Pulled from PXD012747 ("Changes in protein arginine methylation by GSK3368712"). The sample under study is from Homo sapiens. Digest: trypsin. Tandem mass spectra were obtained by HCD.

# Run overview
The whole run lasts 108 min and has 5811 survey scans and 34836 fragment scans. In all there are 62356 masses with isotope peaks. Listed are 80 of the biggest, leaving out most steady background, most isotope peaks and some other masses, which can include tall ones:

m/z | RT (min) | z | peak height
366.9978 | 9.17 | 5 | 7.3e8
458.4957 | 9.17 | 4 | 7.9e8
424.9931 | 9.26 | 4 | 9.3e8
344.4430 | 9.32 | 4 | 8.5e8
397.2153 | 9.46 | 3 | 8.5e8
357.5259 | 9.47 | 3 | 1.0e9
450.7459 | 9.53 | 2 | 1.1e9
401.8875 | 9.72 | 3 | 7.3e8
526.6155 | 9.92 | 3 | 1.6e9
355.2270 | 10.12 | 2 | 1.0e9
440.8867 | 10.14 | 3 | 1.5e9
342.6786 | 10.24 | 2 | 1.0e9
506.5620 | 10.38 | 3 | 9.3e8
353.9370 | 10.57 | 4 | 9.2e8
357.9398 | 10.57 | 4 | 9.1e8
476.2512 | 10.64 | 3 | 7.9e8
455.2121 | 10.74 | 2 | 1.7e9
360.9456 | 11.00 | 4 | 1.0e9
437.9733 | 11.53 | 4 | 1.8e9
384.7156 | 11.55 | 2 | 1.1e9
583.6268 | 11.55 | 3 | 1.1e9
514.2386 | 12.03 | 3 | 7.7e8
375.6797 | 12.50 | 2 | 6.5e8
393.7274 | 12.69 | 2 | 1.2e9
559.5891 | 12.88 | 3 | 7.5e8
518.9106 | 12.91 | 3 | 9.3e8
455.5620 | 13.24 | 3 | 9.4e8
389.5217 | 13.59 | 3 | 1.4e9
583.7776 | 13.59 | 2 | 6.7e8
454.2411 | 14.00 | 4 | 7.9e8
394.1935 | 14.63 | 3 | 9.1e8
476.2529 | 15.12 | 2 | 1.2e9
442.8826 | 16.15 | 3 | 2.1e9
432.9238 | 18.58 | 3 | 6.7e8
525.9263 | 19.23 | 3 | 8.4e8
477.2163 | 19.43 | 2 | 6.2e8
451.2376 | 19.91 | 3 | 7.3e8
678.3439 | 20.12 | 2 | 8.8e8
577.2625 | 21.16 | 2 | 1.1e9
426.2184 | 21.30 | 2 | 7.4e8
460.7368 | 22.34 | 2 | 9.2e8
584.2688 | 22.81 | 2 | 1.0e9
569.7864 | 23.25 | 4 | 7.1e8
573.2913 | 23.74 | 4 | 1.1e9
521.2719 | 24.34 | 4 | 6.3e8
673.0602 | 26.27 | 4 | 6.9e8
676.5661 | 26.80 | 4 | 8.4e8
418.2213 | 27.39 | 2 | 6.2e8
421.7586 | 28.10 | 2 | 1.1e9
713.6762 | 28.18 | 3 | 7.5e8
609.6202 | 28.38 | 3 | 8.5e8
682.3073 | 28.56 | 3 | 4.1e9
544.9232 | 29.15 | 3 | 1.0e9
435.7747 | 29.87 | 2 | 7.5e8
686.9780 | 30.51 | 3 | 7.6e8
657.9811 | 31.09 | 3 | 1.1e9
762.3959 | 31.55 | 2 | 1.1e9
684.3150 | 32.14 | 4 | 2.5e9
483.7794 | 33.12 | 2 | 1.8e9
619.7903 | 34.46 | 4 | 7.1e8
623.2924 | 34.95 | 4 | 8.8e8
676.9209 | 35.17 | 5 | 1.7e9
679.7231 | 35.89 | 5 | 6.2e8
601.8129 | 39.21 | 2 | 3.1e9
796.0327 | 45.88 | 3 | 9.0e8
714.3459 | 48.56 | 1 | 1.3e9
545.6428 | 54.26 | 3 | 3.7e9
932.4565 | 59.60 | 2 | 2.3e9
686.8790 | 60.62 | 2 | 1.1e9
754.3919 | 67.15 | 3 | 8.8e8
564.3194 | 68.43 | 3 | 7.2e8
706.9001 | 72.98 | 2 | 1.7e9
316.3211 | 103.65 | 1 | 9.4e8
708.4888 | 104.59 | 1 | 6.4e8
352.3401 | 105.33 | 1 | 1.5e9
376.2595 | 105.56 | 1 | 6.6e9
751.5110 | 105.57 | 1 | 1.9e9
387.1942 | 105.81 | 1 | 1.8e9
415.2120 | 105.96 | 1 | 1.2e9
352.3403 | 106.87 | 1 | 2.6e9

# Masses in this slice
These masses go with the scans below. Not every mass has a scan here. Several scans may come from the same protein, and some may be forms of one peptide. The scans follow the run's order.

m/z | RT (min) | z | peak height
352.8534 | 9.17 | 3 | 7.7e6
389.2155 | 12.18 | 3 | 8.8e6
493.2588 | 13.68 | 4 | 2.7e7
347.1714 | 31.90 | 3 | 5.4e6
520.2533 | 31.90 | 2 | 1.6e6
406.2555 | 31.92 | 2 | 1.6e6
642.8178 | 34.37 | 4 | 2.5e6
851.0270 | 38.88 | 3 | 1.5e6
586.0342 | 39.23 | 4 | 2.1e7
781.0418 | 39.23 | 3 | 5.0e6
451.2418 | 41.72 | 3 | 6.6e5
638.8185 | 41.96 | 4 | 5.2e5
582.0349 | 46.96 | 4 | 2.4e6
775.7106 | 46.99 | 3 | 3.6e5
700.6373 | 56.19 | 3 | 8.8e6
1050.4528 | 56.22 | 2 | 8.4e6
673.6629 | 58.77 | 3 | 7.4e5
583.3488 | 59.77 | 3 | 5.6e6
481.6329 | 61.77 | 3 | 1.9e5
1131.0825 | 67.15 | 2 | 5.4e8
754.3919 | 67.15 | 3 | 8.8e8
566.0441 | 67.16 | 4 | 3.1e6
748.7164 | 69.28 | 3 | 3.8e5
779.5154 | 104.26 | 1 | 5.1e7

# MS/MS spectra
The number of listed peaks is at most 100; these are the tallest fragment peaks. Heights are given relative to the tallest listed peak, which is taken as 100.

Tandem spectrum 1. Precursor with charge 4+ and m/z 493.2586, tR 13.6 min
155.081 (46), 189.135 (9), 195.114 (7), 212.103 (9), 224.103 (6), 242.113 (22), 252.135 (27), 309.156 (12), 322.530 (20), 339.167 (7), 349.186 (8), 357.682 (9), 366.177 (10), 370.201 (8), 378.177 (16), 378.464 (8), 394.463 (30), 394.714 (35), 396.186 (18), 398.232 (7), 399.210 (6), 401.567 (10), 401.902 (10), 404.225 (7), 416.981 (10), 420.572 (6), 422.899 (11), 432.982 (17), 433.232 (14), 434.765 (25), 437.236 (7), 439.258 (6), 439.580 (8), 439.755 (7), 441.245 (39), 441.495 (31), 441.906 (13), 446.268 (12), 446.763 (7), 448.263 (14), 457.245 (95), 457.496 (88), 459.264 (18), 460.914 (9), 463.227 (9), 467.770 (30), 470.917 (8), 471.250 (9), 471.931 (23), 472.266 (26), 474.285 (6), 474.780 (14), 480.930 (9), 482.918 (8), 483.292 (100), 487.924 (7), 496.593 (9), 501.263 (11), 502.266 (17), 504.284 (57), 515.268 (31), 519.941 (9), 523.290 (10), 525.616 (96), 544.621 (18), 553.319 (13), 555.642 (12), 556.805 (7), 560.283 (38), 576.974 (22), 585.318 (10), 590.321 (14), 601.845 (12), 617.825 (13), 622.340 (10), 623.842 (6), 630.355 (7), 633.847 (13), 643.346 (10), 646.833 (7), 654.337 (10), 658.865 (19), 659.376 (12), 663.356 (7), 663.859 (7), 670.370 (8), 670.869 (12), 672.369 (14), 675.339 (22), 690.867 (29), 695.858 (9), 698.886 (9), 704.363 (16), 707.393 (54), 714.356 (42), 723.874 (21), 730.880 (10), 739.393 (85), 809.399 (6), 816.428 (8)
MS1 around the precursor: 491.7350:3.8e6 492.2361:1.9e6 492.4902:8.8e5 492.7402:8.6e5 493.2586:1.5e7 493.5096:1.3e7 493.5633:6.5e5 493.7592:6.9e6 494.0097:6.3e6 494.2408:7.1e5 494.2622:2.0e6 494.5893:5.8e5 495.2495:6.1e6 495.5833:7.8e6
Suggested sequence: SGPPGPPGGPGM(ox)PPGGR(me2)GR(me2)GR
Estimated probability: 0.70
Other candidates: SGPPGPPGGPGM(ox)PPGGR(me2)GRGR(me2) [0.05]; SGPPGPPGGPGM(ox)PPGGRGR(me2)GR(me2) [0.05]; something else [0.20]
These differ only in where the modification sits.
Protein: Far upstream element-binding protein 2 (KHSRP, Q92945), if the peptide is right
Fragment ions for the leading candidate: 434.77: y8(2+), 483.29: y9(2+), 322.53: y9(3+), 556.81: y10(2+), 585.32: y11(2+), 633.85: y12(2+), 422.90: y12(3+), 441.91: y13(3+), 690.87: y14(2+), 460.91: y14(3+), 739.39: y15(2+), 525.62: y16(3+), 816.43: y17(2+), 544.62: y17(3+), 576.97: y18(3+), 432.98: y18(4+), 457.25: y19(4+), 242.11: b3, 339.17: b4, 396.19: b5, 474.78: y9-NH3(2+), 553.32: y11-CH4SO(2+), 601.85: y12-CH4SO(2+), 658.87: y14-CH4SO(2+), 707.39: y15-CH4SO(2+), 730.88: y15-NH3(2+), 224.10: b3-H2O, 378.18: b5-H2O, 212.10: PGG internal, 252.14: GPP internal, 309.16: GPPG internal, 349.19: PPGP internal, 366.18: PGGPG internal, 463.23: PGPPGG internal, 433.23: y18(4+) 13C, 457.50: y19(4+) 13C

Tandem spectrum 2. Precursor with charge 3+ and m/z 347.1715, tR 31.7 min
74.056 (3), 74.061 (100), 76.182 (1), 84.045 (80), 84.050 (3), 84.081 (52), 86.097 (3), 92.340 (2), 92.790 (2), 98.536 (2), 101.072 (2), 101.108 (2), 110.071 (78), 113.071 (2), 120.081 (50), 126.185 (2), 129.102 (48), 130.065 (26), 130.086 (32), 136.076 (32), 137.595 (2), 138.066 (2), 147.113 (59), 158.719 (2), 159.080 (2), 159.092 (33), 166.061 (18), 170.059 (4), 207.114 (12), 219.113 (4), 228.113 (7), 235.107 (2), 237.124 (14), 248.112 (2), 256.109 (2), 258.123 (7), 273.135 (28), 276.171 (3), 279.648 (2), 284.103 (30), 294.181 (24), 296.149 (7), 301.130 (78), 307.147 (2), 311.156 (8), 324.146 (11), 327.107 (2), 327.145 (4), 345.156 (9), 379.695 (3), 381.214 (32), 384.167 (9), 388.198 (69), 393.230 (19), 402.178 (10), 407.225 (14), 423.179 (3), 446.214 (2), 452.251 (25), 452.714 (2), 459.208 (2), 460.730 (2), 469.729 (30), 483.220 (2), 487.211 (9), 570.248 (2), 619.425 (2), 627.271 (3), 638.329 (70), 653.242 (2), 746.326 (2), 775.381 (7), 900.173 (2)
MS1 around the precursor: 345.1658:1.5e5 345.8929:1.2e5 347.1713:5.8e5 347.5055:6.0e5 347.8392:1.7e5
Suggested sequence: TYHWASFK
Estimated probability: 0.99
Protein: Phosphatidylserine synthase 1 (PTDSS1, P48651)
Fragment ions: 147.11: y1, 74.06: y1(2+), 294.18: y2, 381.21: y3, 452.25: y4, 638.33: y5, 388.20: y6(2+), 469.73: y7(2+), 402.18: b3, 746.33: b6, 129.10: y1-H2O, 130.09: y1-NH3, 276.17: y2-H2O, 311.16: y5-NH3(2+), 384.17: b3-H2O, 570.25: b4-H2O, 237.12: a2, 207.11: SF-CO internal, 235.11: SF internal, 258.12: WA internal, 273.14: YH-CO internal, 296.15: HW-CO internal, 301.13: YH internal, 324.15: HW internal, 327.15: WAS-H2O internal, 345.16: WAS internal, 487.21: YHW internal, 84.08: imm K-NH3, 101.11: imm K, 110.07: imm H, 120.08: imm F, 136.08: imm Y, 159.09: imm W

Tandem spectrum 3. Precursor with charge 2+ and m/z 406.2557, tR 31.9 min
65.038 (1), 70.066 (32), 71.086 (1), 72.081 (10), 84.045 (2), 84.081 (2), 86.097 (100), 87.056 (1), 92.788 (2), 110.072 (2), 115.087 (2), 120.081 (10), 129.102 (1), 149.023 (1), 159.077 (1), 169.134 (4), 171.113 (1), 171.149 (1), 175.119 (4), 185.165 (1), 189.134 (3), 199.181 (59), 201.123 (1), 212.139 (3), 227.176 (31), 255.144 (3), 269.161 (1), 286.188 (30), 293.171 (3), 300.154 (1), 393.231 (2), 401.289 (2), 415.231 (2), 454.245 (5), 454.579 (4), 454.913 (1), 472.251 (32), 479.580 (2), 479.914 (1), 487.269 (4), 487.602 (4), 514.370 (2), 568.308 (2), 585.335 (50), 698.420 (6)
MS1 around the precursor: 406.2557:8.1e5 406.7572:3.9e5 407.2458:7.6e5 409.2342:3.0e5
Suggested sequence: LLIGEPR(me)
Estimated probability: 0.99
Protein: Cleavage stimulation factor subunit 2 tau variant (CSTF2T, Q9H0L4)
Fragment ions: 189.13: y1, 286.19: y2, 415.23: y3, 472.25: y4, 585.34: y5, 293.17: y5(2+), 698.42: y6, 227.18: b2, 269.16: y2-NH3, 454.25: y4-H2O, 568.31: y5-NH3, 199.18: a2, 171.11: IG internal, 300.15: IGE internal, 70.07: imm P, 84.05: imm E-H2O, 86.10: imm L/I

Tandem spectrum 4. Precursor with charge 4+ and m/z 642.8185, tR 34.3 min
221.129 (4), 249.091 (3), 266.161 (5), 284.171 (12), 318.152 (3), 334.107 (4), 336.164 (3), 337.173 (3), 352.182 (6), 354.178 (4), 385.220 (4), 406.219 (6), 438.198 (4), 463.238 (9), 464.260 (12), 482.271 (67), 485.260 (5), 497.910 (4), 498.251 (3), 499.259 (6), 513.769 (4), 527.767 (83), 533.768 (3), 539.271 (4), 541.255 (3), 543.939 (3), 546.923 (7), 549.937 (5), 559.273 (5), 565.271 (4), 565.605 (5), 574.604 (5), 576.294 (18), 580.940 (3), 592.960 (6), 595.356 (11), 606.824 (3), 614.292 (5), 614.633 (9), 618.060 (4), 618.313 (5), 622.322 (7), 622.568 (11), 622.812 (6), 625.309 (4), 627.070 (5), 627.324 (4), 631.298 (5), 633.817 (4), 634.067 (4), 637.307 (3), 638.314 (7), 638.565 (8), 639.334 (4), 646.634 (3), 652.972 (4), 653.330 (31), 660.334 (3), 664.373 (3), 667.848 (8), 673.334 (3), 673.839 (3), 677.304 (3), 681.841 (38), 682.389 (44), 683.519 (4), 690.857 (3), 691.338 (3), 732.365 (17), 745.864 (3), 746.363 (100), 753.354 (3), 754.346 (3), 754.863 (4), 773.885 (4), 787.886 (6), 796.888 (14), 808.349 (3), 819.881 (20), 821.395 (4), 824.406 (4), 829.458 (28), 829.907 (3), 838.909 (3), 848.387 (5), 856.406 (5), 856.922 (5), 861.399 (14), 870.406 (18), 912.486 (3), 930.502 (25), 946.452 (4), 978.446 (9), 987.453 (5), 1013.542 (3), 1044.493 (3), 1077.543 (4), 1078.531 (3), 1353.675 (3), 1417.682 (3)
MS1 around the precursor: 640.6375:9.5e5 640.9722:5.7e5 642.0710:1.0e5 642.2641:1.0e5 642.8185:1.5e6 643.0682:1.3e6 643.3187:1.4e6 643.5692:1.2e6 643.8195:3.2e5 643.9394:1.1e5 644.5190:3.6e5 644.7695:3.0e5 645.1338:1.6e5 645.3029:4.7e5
Suggested sequence: GR(me2)GRGQGNWGPPGGEM(ox)TFSIPTHK
Estimated probability: 0.40
Other candidates: GRGR(me2)GQGNWGPPGGEM(ox)TFSIPTHK [0.40]; something else [0.20]
These differ only in where the modification sits.
Protein: Far upstream element-binding protein 2 (KHSRP, Q92945)
Fragment ions for the leading candidate: 284.17: y2, 385.22: y3, 482.27: y4, 595.36: y5, 682.39: y6, 829.46: y7, 930.50: y8, 1077.54: y9, 539.27: y9(2+), 1417.68: y13, 406.22: b8(2+), 499.26: b9(2+), 527.77: b10(2+), 352.18: b10(3+), 576.29: b11(2+), 653.33: b13(2+), 681.84: b14(2+), 746.36: b15(2+), 497.91: b15(3+), 819.88: b16(2+), 546.92: b16(3+), 870.41: b17(2+), 987.45: b19(2+), 266.16: y2-H2O, 464.26: y4-H2O, 664.37: y6-H2O, 912.49: y8-H2O, 1013.54: y9-CH4SO, 1353.68: y13-CH4SO, 673.33: b14-NH3(2+), 861.40: b17-H2O(2+), 978.45: b19-H2O(2+), 638.31: parent-H2O(4+), 638.57: parent-NH3(4+), 249.09: M(ox)T internal, 334.11: GEM(ox) internal, 336.16: PTH internal, 438.20: PPGGE internal, 673.84: b14-NH3(2+) 13C

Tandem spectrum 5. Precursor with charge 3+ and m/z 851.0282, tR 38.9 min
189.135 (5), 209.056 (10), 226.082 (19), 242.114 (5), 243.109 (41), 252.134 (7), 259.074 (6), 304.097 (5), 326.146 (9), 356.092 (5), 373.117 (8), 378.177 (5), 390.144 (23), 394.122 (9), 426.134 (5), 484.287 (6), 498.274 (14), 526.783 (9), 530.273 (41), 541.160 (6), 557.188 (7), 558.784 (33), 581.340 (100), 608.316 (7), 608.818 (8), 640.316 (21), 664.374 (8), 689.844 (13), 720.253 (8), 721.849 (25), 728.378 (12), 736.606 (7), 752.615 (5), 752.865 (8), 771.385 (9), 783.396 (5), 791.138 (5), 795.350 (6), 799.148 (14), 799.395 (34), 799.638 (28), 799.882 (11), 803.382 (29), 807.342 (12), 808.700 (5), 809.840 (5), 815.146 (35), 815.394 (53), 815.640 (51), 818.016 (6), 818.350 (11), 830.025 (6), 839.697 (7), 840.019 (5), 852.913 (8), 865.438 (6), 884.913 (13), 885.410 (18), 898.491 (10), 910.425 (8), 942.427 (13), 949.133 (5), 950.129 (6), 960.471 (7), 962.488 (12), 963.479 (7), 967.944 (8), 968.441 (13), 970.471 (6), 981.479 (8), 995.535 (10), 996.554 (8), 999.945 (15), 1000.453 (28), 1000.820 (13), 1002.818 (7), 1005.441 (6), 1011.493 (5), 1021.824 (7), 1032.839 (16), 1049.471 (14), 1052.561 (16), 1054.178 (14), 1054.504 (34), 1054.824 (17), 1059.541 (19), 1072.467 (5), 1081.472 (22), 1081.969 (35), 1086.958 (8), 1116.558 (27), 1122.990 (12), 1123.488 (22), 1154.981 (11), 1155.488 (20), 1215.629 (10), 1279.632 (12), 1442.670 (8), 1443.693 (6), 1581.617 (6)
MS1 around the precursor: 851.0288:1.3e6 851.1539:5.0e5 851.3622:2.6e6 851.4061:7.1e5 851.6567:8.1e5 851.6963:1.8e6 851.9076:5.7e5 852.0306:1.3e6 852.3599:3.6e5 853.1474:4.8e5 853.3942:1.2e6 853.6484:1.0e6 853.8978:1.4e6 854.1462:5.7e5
Suggested sequence: NQM(ox)YDDYYYYGPPHM(ox)PPPTR(me)
Estimated probability: 0.99
Protein: Heterogeneous nuclear ribonucleoprotein Q (SYNCRIP, O60506)
Fragment ions: 189.14: y1, 484.29: y4, 581.34: y5, 728.38: y6, 865.44: y7, 962.49: y8, 1059.54: y9, 530.27: y9(2+), 1116.56: y10, 558.78: y10(2+), 1279.63: y11, 640.32: y11(2+), 721.85: y12(2+), 803.38: y13(2+), 884.91: y14(2+), 942.43: y15(2+), 999.95: y16(2+), 1081.47: y17(2+), 1154.98: y18(2+), 243.11: b2, 390.14: b3, 664.37: y6-CH4SO, 898.49: y8-CH4SO, 498.27: y9-CH4SO(2+), 1052.56: y10-CH4SO, 526.78: y10-CH4SO(2+), 1215.63: y11-CH4SO, 608.32: y11-CH4SO(2+), 771.39: y13-CH4SO(2+), 852.91: y14-CH4SO(2+), 910.43: y15-CH4SO(2+), 967.94: y16-CH4SO(2+), 1049.47: y17-CH4SO(2+), 1072.47: y17-H2O(2+), 1122.99: y18-CH4SO(2+), 226.08: b2-NH3, 326.15: b3-CH4SO, 373.12: b3-NH3, 252.13: GPP internal, 394.12: YDD internal, 426.13: M(ox)YD internal, 541.16: M(ox)YDD internal, 557.19: YDDY internal, 608.82: y11-CH4SO(2+) 13C, 885.41: y14(2+) 13C, 968.44: y16-CH4SO(2+) 13C, 1000.45: y16(2+) 13C, 1081.97: y17(2+) 13C, 1123.49: y18-CH4SO(2+) 13C, 1155.49: y18(2+) 13C

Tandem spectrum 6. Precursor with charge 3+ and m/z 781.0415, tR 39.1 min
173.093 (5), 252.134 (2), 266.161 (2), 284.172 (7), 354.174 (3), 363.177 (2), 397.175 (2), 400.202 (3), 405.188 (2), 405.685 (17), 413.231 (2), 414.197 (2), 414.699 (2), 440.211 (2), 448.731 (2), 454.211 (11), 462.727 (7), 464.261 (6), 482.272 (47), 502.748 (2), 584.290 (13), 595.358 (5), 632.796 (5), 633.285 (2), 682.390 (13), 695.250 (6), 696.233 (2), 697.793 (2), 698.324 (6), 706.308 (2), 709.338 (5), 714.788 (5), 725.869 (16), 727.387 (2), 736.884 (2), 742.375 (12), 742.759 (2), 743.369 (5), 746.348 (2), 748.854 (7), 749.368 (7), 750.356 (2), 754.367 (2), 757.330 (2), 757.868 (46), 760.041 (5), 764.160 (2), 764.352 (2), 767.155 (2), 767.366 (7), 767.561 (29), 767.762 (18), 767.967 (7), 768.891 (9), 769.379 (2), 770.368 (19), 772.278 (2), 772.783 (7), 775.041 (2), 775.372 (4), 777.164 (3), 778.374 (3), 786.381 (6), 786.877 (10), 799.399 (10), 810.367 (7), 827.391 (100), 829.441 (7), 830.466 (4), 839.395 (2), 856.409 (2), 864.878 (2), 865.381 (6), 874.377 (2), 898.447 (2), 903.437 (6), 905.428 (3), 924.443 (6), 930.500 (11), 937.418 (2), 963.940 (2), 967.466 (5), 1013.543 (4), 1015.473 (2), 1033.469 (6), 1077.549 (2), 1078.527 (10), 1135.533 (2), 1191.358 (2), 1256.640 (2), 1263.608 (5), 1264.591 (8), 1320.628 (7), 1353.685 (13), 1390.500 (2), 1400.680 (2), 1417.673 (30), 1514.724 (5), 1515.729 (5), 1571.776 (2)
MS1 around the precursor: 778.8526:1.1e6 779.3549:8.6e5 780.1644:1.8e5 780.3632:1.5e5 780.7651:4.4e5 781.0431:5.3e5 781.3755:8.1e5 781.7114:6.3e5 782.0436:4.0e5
Suggested sequence: GR(me)GQGNWGPPGGEM(ox)TFSIPTHK
Estimated probability: 0.99
Protein: Far upstream element-binding protein 2 (KHSRP, Q92945)
Fragment ions: 284.17: y2, 482.27: y4, 595.36: y5, 682.39: y6, 829.44: y7, 930.50: y8, 1077.55: y9, 1263.61: y11, 1320.63: y12, 1417.67: y13, 709.34: y13(2+), 1514.72: y14, 757.87: y14(2+), 1571.78: y15, 786.38: y15(2+), 413.23: b4, 584.29: b6, 770.37: b7, 827.39: b8, 414.20: b8(2+), 924.44: b9, 462.73: b9(2+), 1078.53: b11, 1135.53: b12, 1264.59: b13, 632.80: b13(2+), 706.31: b14(2+), 266.16: y2-H2O, 464.26: y4-H2O, 1013.54: y9-CH4SO, 1353.69: y13-CH4SO, 725.87: y14-CH4SO(2+), 748.85: y14-H2O(2+), 749.37: y14-NH3(2+), 810.37: b8-NH3, 405.19: b8-H2O(2+), 405.69: b8-NH3(2+), 454.21: b9-NH3(2+), 502.75: b10-NH3(2+), 697.79: b14-NH3(2+), 864.88: b17-H2O(2+), 865.38: b17-NH3(2+), 742.38: a7, 799.40: a8, 775.04: parent-H2O(3+), 775.37: parent-NH3(3+), 252.13: GPP internal, 786.88: y15(2+) 13C, 1515.73: y14 13C

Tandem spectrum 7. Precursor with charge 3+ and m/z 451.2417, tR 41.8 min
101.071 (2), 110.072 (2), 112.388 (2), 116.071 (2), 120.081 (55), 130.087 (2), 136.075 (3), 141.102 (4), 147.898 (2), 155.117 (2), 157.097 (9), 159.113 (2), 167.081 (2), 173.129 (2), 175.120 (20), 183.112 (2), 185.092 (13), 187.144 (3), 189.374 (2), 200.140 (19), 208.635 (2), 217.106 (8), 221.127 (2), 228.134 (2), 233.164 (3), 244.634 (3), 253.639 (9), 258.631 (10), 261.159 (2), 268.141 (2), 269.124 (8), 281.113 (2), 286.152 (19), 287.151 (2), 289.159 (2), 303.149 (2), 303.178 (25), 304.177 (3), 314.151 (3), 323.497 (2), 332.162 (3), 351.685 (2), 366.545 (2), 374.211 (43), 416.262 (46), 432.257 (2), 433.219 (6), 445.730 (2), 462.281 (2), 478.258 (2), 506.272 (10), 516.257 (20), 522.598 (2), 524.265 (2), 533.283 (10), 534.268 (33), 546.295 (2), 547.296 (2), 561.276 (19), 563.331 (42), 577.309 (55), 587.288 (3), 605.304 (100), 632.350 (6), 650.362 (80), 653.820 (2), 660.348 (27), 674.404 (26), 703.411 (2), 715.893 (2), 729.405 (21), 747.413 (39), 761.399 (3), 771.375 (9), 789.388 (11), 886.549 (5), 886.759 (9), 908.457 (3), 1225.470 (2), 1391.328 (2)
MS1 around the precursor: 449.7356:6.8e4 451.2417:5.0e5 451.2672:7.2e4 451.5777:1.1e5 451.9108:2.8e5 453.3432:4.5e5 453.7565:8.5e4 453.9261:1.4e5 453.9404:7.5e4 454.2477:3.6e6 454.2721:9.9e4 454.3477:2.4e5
Suggested sequence: DR(me)FTAPSFIQR
Estimated probability: 0.99
Protein: Low-density lipoprotein receptor class A domain-containing protein 4 (LDLRAD4, O15165)
Fragment ions: 175.12: y1, 303.18: y2, 416.26: y3, 208.64: y3(2+), 563.33: y4, 650.36: y5, 747.41: y6, 374.21: y6(2+), 286.15: b2, 433.22: b3, 534.27: b4, 605.30: b5, 351.69: b6(2+), 789.39: b7, 632.35: y5-H2O, 729.41: y6-H2O, 268.14: b2-H2O, 269.12: b2-NH3, 516.26: b4-H2O, 258.63: b4-H2O(2+), 587.29: b5-H2O, 771.38: b7-H2O, 506.27: a4, 577.31: a5, 761.40: a7, 157.10: PS-CO internal, 167.08: PS-H2O internal, 185.09: PS internal, 233.16: FI-CO internal, 261.16: FI internal, 314.15: PSF-H2O internal, 332.16: PSF internal, 101.07: imm Q, 120.08: imm F

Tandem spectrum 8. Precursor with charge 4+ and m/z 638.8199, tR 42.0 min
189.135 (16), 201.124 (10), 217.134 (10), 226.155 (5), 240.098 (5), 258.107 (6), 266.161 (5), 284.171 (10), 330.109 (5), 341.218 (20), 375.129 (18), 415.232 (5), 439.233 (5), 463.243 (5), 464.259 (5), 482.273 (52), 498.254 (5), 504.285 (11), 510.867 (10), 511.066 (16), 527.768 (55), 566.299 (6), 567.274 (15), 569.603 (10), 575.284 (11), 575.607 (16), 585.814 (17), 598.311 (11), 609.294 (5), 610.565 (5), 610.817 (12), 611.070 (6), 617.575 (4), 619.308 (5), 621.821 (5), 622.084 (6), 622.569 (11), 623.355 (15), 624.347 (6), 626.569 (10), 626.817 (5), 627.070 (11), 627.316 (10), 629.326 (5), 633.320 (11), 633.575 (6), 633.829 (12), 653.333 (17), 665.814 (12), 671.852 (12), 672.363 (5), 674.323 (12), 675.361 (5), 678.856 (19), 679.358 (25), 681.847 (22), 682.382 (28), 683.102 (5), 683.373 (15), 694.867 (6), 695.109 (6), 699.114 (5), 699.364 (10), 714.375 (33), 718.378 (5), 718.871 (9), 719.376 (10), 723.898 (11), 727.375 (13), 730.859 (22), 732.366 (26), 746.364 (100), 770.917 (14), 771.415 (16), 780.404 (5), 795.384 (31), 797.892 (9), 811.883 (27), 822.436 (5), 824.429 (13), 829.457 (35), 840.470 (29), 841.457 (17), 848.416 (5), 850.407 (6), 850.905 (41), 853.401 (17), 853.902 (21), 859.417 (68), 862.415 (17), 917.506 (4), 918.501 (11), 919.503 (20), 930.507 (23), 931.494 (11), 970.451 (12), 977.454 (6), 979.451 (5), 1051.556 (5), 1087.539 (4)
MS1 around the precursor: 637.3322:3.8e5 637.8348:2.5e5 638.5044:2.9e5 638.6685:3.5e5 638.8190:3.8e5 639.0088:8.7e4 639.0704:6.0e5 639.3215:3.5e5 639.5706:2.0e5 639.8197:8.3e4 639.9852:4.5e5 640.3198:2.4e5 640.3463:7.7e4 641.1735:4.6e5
Suggested sequence: GRGR(me2)GQGNWGPPGGEMTFSIPTHK
Estimated probability: 0.20
Other candidates: GR(me2)GRGQGNWGPPGGEMTFSIPTHK [0.20]; something else [0.60]
These differ only in where the modification sits.
Protein: Far upstream element-binding protein 2 (KHSRP, Q92945), if the peptide is right
Fragment ions for the leading candidate: 284.17: y2, 482.27: y4, 682.38: y6, 829.46: y7, 415.23: y7(2+), 930.51: y8, 619.31: y17(3+), 527.77: b10(2+), 653.33: b13(2+), 681.85: b14(2+), 746.36: b15(2+), 811.88: b16(2+), 862.42: b17(2+), 575.28: b17(3+), 979.45: b19(2+), 266.16: y2-H2O, 464.26: y4-H2O, 853.40: b17-H2O(2+), 853.90: b17-NH3(2+), 970.45: b19-H2O(2+)

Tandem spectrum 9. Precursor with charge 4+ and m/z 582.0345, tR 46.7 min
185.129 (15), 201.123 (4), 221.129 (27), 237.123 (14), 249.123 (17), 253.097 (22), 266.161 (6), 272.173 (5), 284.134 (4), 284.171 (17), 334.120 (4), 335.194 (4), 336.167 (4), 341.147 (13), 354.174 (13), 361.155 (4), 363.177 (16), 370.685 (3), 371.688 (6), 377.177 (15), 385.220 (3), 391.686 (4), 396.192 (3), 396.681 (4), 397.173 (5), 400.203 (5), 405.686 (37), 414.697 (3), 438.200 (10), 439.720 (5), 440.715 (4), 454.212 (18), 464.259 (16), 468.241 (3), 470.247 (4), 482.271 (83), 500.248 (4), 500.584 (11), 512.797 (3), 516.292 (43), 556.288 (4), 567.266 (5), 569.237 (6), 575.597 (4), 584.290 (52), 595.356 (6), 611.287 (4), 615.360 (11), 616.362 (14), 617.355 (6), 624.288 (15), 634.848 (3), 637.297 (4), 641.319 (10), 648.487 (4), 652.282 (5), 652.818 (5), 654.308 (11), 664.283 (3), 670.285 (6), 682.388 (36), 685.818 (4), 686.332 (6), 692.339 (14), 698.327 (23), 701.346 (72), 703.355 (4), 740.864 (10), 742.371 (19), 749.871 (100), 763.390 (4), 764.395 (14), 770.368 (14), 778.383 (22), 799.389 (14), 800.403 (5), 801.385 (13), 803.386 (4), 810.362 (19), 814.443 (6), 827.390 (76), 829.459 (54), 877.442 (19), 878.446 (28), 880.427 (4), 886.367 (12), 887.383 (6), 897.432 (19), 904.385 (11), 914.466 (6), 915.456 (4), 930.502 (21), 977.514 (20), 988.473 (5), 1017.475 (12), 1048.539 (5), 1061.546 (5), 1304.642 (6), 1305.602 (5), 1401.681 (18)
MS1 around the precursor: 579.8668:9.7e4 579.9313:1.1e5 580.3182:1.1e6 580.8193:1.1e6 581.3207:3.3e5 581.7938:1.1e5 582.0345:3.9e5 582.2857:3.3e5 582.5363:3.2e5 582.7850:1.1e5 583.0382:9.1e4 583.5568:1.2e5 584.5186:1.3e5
Relative to scan 6, this peptide measures about 15.99 Da lighter. The peaks in common include scan 6's b7, b8, y2, y4, y5, y6, y7 and y8. Moved by the same mass, divided by the ion's charge: that scan's y9 to 1061.55, y13 to 1401.68, y13(2+) to 701.35, y14(2+) to 749.87, y15(2+) to 778.38.
Suggested sequence: GR(me)GQGNWGPPGGEMTFSIPTHK
Estimated probability: 0.99
Protein: Far upstream element-binding protein 2 (KHSRP, Q92945)
Fragment ions: 284.17: y2, 385.22: y3, 482.27: y4, 595.36: y5, 682.39: y6, 829.46: y7, 930.50: y8, 1061.55: y9, 652.82: y12(2+), 1401.68: y13, 701.35: y13(2+), 749.87: y14(2+), 500.25: y14(3+), 778.38: y15(2+), 470.25: b5, 584.29: b6, 770.37: b7, 827.39: b8, 266.16: y2-H2O, 464.26: y4-H2O, 692.34: y13-H2O(2+), 740.86: y14-H2O(2+), 567.27: b6-NH3, 284.13: b6-NH3(2+), 377.18: b7-NH3(2+), 810.36: b8-NH3, 405.69: b8-NH3(2+), 454.21: b9-NH3(2+), 742.37: a7, 201.12: SI internal, 221.13: TF-CO internal, 249.12: TF internal, 336.17: PTH internal, 341.15: PGGE internal, 438.20: PPGGE internal, 569.24: PPGGEM internal

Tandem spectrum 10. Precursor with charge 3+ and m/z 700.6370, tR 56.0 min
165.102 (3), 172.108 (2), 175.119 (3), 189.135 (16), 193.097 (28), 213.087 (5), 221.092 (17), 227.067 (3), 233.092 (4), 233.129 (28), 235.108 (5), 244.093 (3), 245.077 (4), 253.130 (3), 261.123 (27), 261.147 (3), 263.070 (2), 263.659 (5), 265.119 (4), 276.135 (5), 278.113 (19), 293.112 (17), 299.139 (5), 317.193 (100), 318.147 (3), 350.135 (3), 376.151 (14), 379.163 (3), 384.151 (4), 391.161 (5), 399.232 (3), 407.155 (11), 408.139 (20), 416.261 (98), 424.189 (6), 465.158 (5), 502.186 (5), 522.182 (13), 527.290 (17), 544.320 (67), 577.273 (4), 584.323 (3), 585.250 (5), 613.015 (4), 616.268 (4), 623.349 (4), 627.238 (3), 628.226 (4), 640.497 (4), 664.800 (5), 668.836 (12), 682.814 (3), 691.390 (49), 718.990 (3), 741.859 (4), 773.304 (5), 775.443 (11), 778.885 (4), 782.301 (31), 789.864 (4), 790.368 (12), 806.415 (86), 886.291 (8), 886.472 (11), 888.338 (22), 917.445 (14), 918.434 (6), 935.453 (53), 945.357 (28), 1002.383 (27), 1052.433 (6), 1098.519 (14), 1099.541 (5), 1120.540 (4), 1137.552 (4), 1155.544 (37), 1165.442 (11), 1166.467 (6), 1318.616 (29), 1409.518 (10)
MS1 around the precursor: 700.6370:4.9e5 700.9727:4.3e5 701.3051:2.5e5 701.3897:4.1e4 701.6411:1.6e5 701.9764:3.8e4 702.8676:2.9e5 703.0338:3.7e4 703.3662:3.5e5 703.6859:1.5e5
Suggested sequence: GGYEDPYYGYEDFQVGAR(me)
Estimated probability: 0.99
Protein: Heterogeneous nuclear ribonucleoprotein Q (SYNCRIP, O60506)
Fragment ions: 189.14: y1, 317.19: y3, 416.26: y4, 544.32: y5, 691.39: y6, 806.42: y7, 935.45: y8, 1098.52: y9, 1155.54: y10, 1318.62: y11, 789.86: y13(2+), 278.11: b3, 407.16: b4, 522.18: b5, 782.30: b7, 945.36: b8, 1002.38: b9, 1165.44: b10, 1409.52: b12, 172.11: y1-NH3, 399.23: y4-NH3, 527.29: y5-NH3, 917.45: y8-H2O, 918.43: y8-NH3, 379.16: a4, 193.10: GY-CO internal, 213.09: DP internal, 221.09: GY internal, 227.07: ED-H2O internal, 233.13: PY-CO internal, 245.08: ED internal, 261.12: PY internal, 265.12: YE-CO internal, 276.14: FQ internal, 293.11: YE internal, 350.14: GYE internal, 376.15: DPY internal, 391.16: DFQ internal, 408.14: YED internal, 424.19: PYY internal, 465.16: GYED internal

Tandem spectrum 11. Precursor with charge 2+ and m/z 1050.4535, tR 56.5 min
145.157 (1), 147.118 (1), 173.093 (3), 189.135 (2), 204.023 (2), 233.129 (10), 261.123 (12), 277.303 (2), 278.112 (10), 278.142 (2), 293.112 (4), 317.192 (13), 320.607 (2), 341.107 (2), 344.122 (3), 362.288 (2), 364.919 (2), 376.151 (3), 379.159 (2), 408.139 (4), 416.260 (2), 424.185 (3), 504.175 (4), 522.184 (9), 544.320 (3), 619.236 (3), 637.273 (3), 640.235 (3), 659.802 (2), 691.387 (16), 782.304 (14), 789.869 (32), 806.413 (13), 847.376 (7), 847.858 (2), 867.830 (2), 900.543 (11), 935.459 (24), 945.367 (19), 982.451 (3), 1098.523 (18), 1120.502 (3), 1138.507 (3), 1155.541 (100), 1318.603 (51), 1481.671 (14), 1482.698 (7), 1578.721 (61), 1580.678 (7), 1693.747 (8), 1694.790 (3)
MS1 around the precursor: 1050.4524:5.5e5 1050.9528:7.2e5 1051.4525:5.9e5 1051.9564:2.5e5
The same neutral mass as scan 10, at another charge and at about the same time. Recurring here: scan 10's y5, y6, y7, y8, y9, y10, y11 and y13(2+).
Suggested sequence: GGYEDPYYGYEDFQVGAR(me)
Estimated probability: 0.99
Protein: Heterogeneous nuclear ribonucleoprotein Q (SYNCRIP, O60506)
Fragment ions: 189.14: y1, 317.19: y3, 416.26: y4, 544.32: y5, 691.39: y6, 806.41: y7, 935.46: y8, 1098.52: y9, 1155.54: y10, 1318.60: y11, 659.80: y11(2+), 1481.67: y12, 1578.72: y13, 789.87: y13(2+), 1693.75: y14, 847.38: y14(2+), 278.11: b3, 522.18: b5, 619.24: b6, 782.30: b7, 945.37: b8, 1138.51: y10-NH3, 504.18: b5-H2O, 233.13: PY-CO internal, 261.12: PY internal, 293.11: YE internal, 376.15: DPY internal, 408.14: YED internal, 424.19: PYY internal

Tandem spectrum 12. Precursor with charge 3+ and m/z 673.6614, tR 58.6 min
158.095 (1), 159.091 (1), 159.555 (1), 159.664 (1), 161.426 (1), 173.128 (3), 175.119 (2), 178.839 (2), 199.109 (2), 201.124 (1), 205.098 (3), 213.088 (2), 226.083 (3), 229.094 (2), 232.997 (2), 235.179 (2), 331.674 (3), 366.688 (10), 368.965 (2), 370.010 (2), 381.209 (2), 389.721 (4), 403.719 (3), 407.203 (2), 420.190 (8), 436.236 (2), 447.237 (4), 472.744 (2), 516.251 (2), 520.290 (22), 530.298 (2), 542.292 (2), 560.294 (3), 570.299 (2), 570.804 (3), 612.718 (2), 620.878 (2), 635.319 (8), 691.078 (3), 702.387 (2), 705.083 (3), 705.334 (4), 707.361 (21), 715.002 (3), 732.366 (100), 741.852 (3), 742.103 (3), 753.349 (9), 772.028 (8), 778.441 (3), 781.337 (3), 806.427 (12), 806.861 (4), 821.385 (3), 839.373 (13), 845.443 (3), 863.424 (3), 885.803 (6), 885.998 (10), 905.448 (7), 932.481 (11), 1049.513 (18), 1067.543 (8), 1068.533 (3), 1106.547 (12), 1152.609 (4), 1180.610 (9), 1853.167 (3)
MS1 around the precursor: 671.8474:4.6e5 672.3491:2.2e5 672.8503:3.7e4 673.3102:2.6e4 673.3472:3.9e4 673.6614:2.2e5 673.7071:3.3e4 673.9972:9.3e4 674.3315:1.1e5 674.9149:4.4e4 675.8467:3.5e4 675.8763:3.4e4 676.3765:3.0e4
Suggested sequence: unassigned

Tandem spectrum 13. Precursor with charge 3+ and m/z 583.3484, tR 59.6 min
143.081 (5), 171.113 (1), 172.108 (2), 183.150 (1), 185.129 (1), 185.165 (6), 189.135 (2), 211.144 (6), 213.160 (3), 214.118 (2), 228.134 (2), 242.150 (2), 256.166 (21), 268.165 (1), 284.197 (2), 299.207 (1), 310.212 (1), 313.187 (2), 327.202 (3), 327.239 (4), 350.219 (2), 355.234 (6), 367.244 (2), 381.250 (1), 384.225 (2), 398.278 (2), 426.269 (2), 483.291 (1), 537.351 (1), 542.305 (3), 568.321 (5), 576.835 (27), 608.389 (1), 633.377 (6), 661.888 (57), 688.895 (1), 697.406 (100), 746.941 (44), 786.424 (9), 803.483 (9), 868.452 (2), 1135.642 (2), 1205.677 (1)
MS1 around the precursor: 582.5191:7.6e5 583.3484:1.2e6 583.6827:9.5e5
Suggested sequence: AALVAGLPLRPFPAAGGR(me)
Estimated probability: 0.99
Protein: Protein downstream neighbor of Son (DONSON, Q9NYP3)
Fragment ions: 189.14: y1, 542.31: y6, 786.42: y8, 576.84: y11(2+), 633.38: y12(2+), 661.89: y13(2+), 697.41: y14(2+), 746.94: y15(2+), 803.48: y16(2+), 143.08: b2, 256.17: b3, 355.23: b4, 426.27: b5, 483.29: b6, 172.11: y1-NH3, 1135.64: y11-NH3, 568.32: y11-NH3(2+), 688.90: y14-NH3(2+), 327.24: a4, 398.28: a5, 171.11: VA internal, 183.15: LP-CO internal, 185.13: AL internal, 185.17: LV-CO internal, 211.14: LP internal, 213.16: LV internal, 228.13: VAG internal, 242.15: AGL internal, 268.17: GLP internal, 284.20: ALV internal, 367.24: PLR internal, 381.25: GLPL internal

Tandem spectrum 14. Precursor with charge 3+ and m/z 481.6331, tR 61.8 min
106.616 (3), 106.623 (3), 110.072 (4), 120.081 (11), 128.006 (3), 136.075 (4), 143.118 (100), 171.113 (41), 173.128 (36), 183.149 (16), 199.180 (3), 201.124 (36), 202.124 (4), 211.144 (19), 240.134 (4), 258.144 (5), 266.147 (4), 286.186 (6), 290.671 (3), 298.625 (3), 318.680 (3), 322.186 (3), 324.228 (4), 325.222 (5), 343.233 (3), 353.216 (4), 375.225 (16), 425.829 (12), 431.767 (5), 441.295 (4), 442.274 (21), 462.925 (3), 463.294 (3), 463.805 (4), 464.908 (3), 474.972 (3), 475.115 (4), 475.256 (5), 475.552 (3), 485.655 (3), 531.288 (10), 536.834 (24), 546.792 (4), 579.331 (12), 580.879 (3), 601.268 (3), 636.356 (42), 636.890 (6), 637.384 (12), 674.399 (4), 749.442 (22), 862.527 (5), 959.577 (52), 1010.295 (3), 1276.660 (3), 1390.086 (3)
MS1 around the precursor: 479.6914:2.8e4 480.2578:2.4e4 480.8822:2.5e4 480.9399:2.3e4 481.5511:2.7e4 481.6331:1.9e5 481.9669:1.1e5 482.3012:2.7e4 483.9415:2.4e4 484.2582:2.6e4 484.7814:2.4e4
Suggested sequence: AVSILPLLGHGVPR(me)
Estimated probability: 0.99
Protein: WW domain-binding protein 11 (WBP11, Q9Y2W2)
Fragment ions: 286.19: y2, 442.27: y4, 579.33: y5, 636.36: y6, 318.68: y6(2+), 749.44: y7, 375.23: y7(2+), 862.53: y8, 431.77: y8(2+), 959.58: y9, 536.83: y10(2+), 636.89: y12(2+), 171.11: b2, 258.14: b3, 240.13: b3-H2O, 353.22: b4-H2O, 143.12: a2, 173.13: SI-CO internal, 183.15: LP-CO internal, 201.12: SI internal, 211.14: LP internal, 324.23: ILP internal, 110.07: imm H

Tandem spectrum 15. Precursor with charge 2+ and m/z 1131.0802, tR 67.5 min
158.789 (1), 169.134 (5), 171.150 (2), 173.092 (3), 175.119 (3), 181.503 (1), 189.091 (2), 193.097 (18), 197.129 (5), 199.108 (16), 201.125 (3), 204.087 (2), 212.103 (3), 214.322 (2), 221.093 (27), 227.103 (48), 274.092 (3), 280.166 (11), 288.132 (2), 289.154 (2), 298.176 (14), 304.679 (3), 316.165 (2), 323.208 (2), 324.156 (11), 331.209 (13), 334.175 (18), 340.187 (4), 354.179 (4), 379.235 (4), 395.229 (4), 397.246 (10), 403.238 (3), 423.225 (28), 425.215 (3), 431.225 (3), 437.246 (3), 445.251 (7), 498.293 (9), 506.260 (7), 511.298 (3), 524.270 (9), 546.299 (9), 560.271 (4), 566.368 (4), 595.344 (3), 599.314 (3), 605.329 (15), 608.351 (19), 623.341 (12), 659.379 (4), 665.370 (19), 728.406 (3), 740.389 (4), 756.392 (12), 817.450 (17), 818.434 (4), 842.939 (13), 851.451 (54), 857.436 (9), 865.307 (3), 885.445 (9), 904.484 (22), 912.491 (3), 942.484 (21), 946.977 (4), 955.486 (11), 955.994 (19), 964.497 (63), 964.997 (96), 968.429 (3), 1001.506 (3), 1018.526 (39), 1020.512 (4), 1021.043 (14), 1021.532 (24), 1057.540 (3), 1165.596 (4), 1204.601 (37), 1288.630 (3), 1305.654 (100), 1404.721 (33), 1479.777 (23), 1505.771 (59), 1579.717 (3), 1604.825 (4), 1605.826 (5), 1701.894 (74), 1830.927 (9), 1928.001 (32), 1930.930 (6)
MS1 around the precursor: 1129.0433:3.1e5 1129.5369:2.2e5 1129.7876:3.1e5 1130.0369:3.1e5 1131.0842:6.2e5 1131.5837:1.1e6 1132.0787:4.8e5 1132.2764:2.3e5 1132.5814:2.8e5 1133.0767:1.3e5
Suggested sequence: GYLPEPVTVTWNSGTLTNGVR
Estimated probability: 0.99
Fragment ions: 175.12: y1, 331.21: y3, 445.25: y4, 546.30: y5, 659.38: y6, 817.45: y8, 904.48: y9, 1018.53: y10, 1204.60: y11, 1305.65: y12, 1404.72: y13, 1505.77: y14, 1604.83: y15, 1701.89: y16, 851.45: y16(2+), 1830.93: y17, 1928.00: y18, 964.50: y18(2+), 1021.04: y19(2+), 221.09: b2, 334.18: b3, 431.23: b4, 560.27: b5, 756.39: b7, 857.44: b8, 1057.54: b10, 1930.93: b18, 1001.51: y10-NH3, 1288.63: y12-NH3, 842.94: y16-NH3(2+), 955.49: y18-H2O(2+), 955.99: y18-NH3(2+), 316.17: b3-H2O, 193.10: a2, 169.13: PV-CO internal, 197.13: PV internal, 199.11: PE-CO internal, 201.13: VT internal, 227.10: PE internal, 280.17: PVT-H2O internal, 288.13: TW internal, 298.18: PVT internal, 324.16: PEP internal, 340.19: LPE internal, 397.25: PVTV internal, 423.23: PEPV internal, 498.29: PVTVT internal, 524.27: PEPVT internal, 623.34: PEPVTV internal, 965.00: y18(2+) 13C, 1605.83: y15 13C

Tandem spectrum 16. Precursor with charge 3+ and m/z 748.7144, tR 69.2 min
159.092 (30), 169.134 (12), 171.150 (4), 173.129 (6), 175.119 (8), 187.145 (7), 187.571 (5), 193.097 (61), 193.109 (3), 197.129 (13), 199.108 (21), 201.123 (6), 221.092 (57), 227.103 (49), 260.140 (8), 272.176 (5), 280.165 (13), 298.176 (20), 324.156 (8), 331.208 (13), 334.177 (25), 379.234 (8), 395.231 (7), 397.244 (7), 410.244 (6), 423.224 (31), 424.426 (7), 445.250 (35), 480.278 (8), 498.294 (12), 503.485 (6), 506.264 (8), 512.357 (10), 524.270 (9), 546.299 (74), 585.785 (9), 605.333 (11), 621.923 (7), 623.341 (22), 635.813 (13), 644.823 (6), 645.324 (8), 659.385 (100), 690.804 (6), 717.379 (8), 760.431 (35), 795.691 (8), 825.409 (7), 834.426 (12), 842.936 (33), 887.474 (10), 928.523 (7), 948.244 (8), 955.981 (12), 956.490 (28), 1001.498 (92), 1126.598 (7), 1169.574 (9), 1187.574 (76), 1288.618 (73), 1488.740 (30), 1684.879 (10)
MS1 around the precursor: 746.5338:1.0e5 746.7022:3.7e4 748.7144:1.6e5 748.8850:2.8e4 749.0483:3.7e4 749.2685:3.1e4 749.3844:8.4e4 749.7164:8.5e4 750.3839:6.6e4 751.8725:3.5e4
Relative to scan 15, this peptide measures about 17.02 Da lighter. Shared peaks include that scan's b2, b3, y1, y3, y4, y5 and y6. Shifted by that mass: that scan's y10 to 1001.50, y11 to 1187.57, y12 to 1288.62, y14 to 1488.74, y16 to 1684.88.
Suggested sequence: GYLPEPVTVTWN(-nh3)SGTLTNGVR
Estimated probability: 0.70
Other candidates: something else [0.30]
Fragment ions: 175.12: y1, 331.21: y3, 445.25: y4, 546.30: y5, 659.39: y6, 760.43: y7, 1001.50: y10, 1187.57: y11, 1288.62: y12, 644.82: y12(2+), 1488.74: y14, 1684.88: y16, 842.94: y16(2+), 955.98: y18(2+), 221.09: b2, 334.18: b3, 1169.57: y11-H2O, 585.79: y11-NH3(2+), 635.81: y12-H2O(2+), 834.43: y16-NH3(2+), 193.10: a2, 169.13: PV-CO internal, 173.13: VT-CO internal, 197.13: PV internal, 199.11: PE-CO internal, 201.12: VT internal, 227.10: PE internal, 280.17: PVT-H2O internal, 298.18: PVT internal, 324.16: PEP internal, 397.24: PVTV internal, 423.22: PEPV internal, 498.29: PVTVT internal, 524.27: PEPVT internal, 623.34: PEPVTV internal, 159.09: imm W, 645.32: y12(2+) 13C, 956.49: y18(2+) 13C

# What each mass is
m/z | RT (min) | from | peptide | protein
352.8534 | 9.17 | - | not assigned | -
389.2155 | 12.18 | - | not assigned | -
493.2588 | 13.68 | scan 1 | SGPPGPPGGPGM(ox)PPGGR(me2)GR(me2)GR (uncertain) | KHSRP, if the peptide is right
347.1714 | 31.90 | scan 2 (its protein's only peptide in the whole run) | TYHWASFK | PTDSS1 (rests on one peptide)
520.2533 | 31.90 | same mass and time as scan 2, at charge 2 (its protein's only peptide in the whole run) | TYHWASFK | PTDSS1 (rests on one peptide)
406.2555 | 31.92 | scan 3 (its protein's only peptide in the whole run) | LLIGEPR(me) | CSTF2T (rests on one peptide)
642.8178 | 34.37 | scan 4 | GR(me2)GRGQGNWGPPGGEM(ox)TFSIPTHK (site uncertain) | KHSRP
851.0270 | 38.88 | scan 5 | NQM(ox)YDDYYYYGPPHM(ox)PPPTR(me) | SYNCRIP
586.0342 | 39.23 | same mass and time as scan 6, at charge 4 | GR(me)GQGNWGPPGGEM(ox)TFSIPTHK | KHSRP
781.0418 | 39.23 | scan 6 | GR(me)GQGNWGPPGGEM(ox)TFSIPTHK | KHSRP
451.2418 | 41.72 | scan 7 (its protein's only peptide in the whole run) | DR(me)FTAPSFIQR | LDLRAD4 (rests on one peptide)
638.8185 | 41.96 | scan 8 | GRGR(me2)GQGNWGPPGGEMTFSIPTHK (only a guess) | KHSRP, if the peptide is right
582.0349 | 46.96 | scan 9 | GR(me)GQGNWGPPGGEMTFSIPTHK | KHSRP
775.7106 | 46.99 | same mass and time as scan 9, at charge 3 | GR(me)GQGNWGPPGGEMTFSIPTHK | KHSRP
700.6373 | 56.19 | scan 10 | GGYEDPYYGYEDFQVGAR(me) | SYNCRIP
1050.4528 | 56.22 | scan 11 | GGYEDPYYGYEDFQVGAR(me) | SYNCRIP
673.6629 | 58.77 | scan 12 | not assigned | -
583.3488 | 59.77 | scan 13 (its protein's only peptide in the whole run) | AALVAGLPLRPFPAAGGR(me) | DONSON (rests on one peptide)
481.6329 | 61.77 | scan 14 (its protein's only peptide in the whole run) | AVSILPLLGHGVPR(me) | WBP11 (rests on one peptide)
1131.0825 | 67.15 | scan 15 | GYLPEPVTVTWNSGTLTNGVR | -
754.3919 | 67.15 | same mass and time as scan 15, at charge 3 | GYLPEPVTVTWNSGTLTNGVR | -
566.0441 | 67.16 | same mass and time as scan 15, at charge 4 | GYLPEPVTVTWNSGTLTNGVR | -
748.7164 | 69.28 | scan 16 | GYLPEPVTVTWN(-nh3)SGTLTNGVR (uncertain) | -
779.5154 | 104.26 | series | likely a PEG-type polymer or detergent, in a series 44.026 Da apart in neutral mass | -

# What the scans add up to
- Scans 4, 6 and 9: 2 peptides of Far upstream element-binding protein 2 (KHSRP, Q92945). These scans cover residues 412-435 of its 711 residues. Scans 1 and 8 may belong here too.
- Scans 5, 10 and 11: 2 peptides of Heterogeneous nuclear ribonucleoprotein Q (SYNCRIP, O60506). These scans cover residues 425-444 and 479-496 of its 623 residues.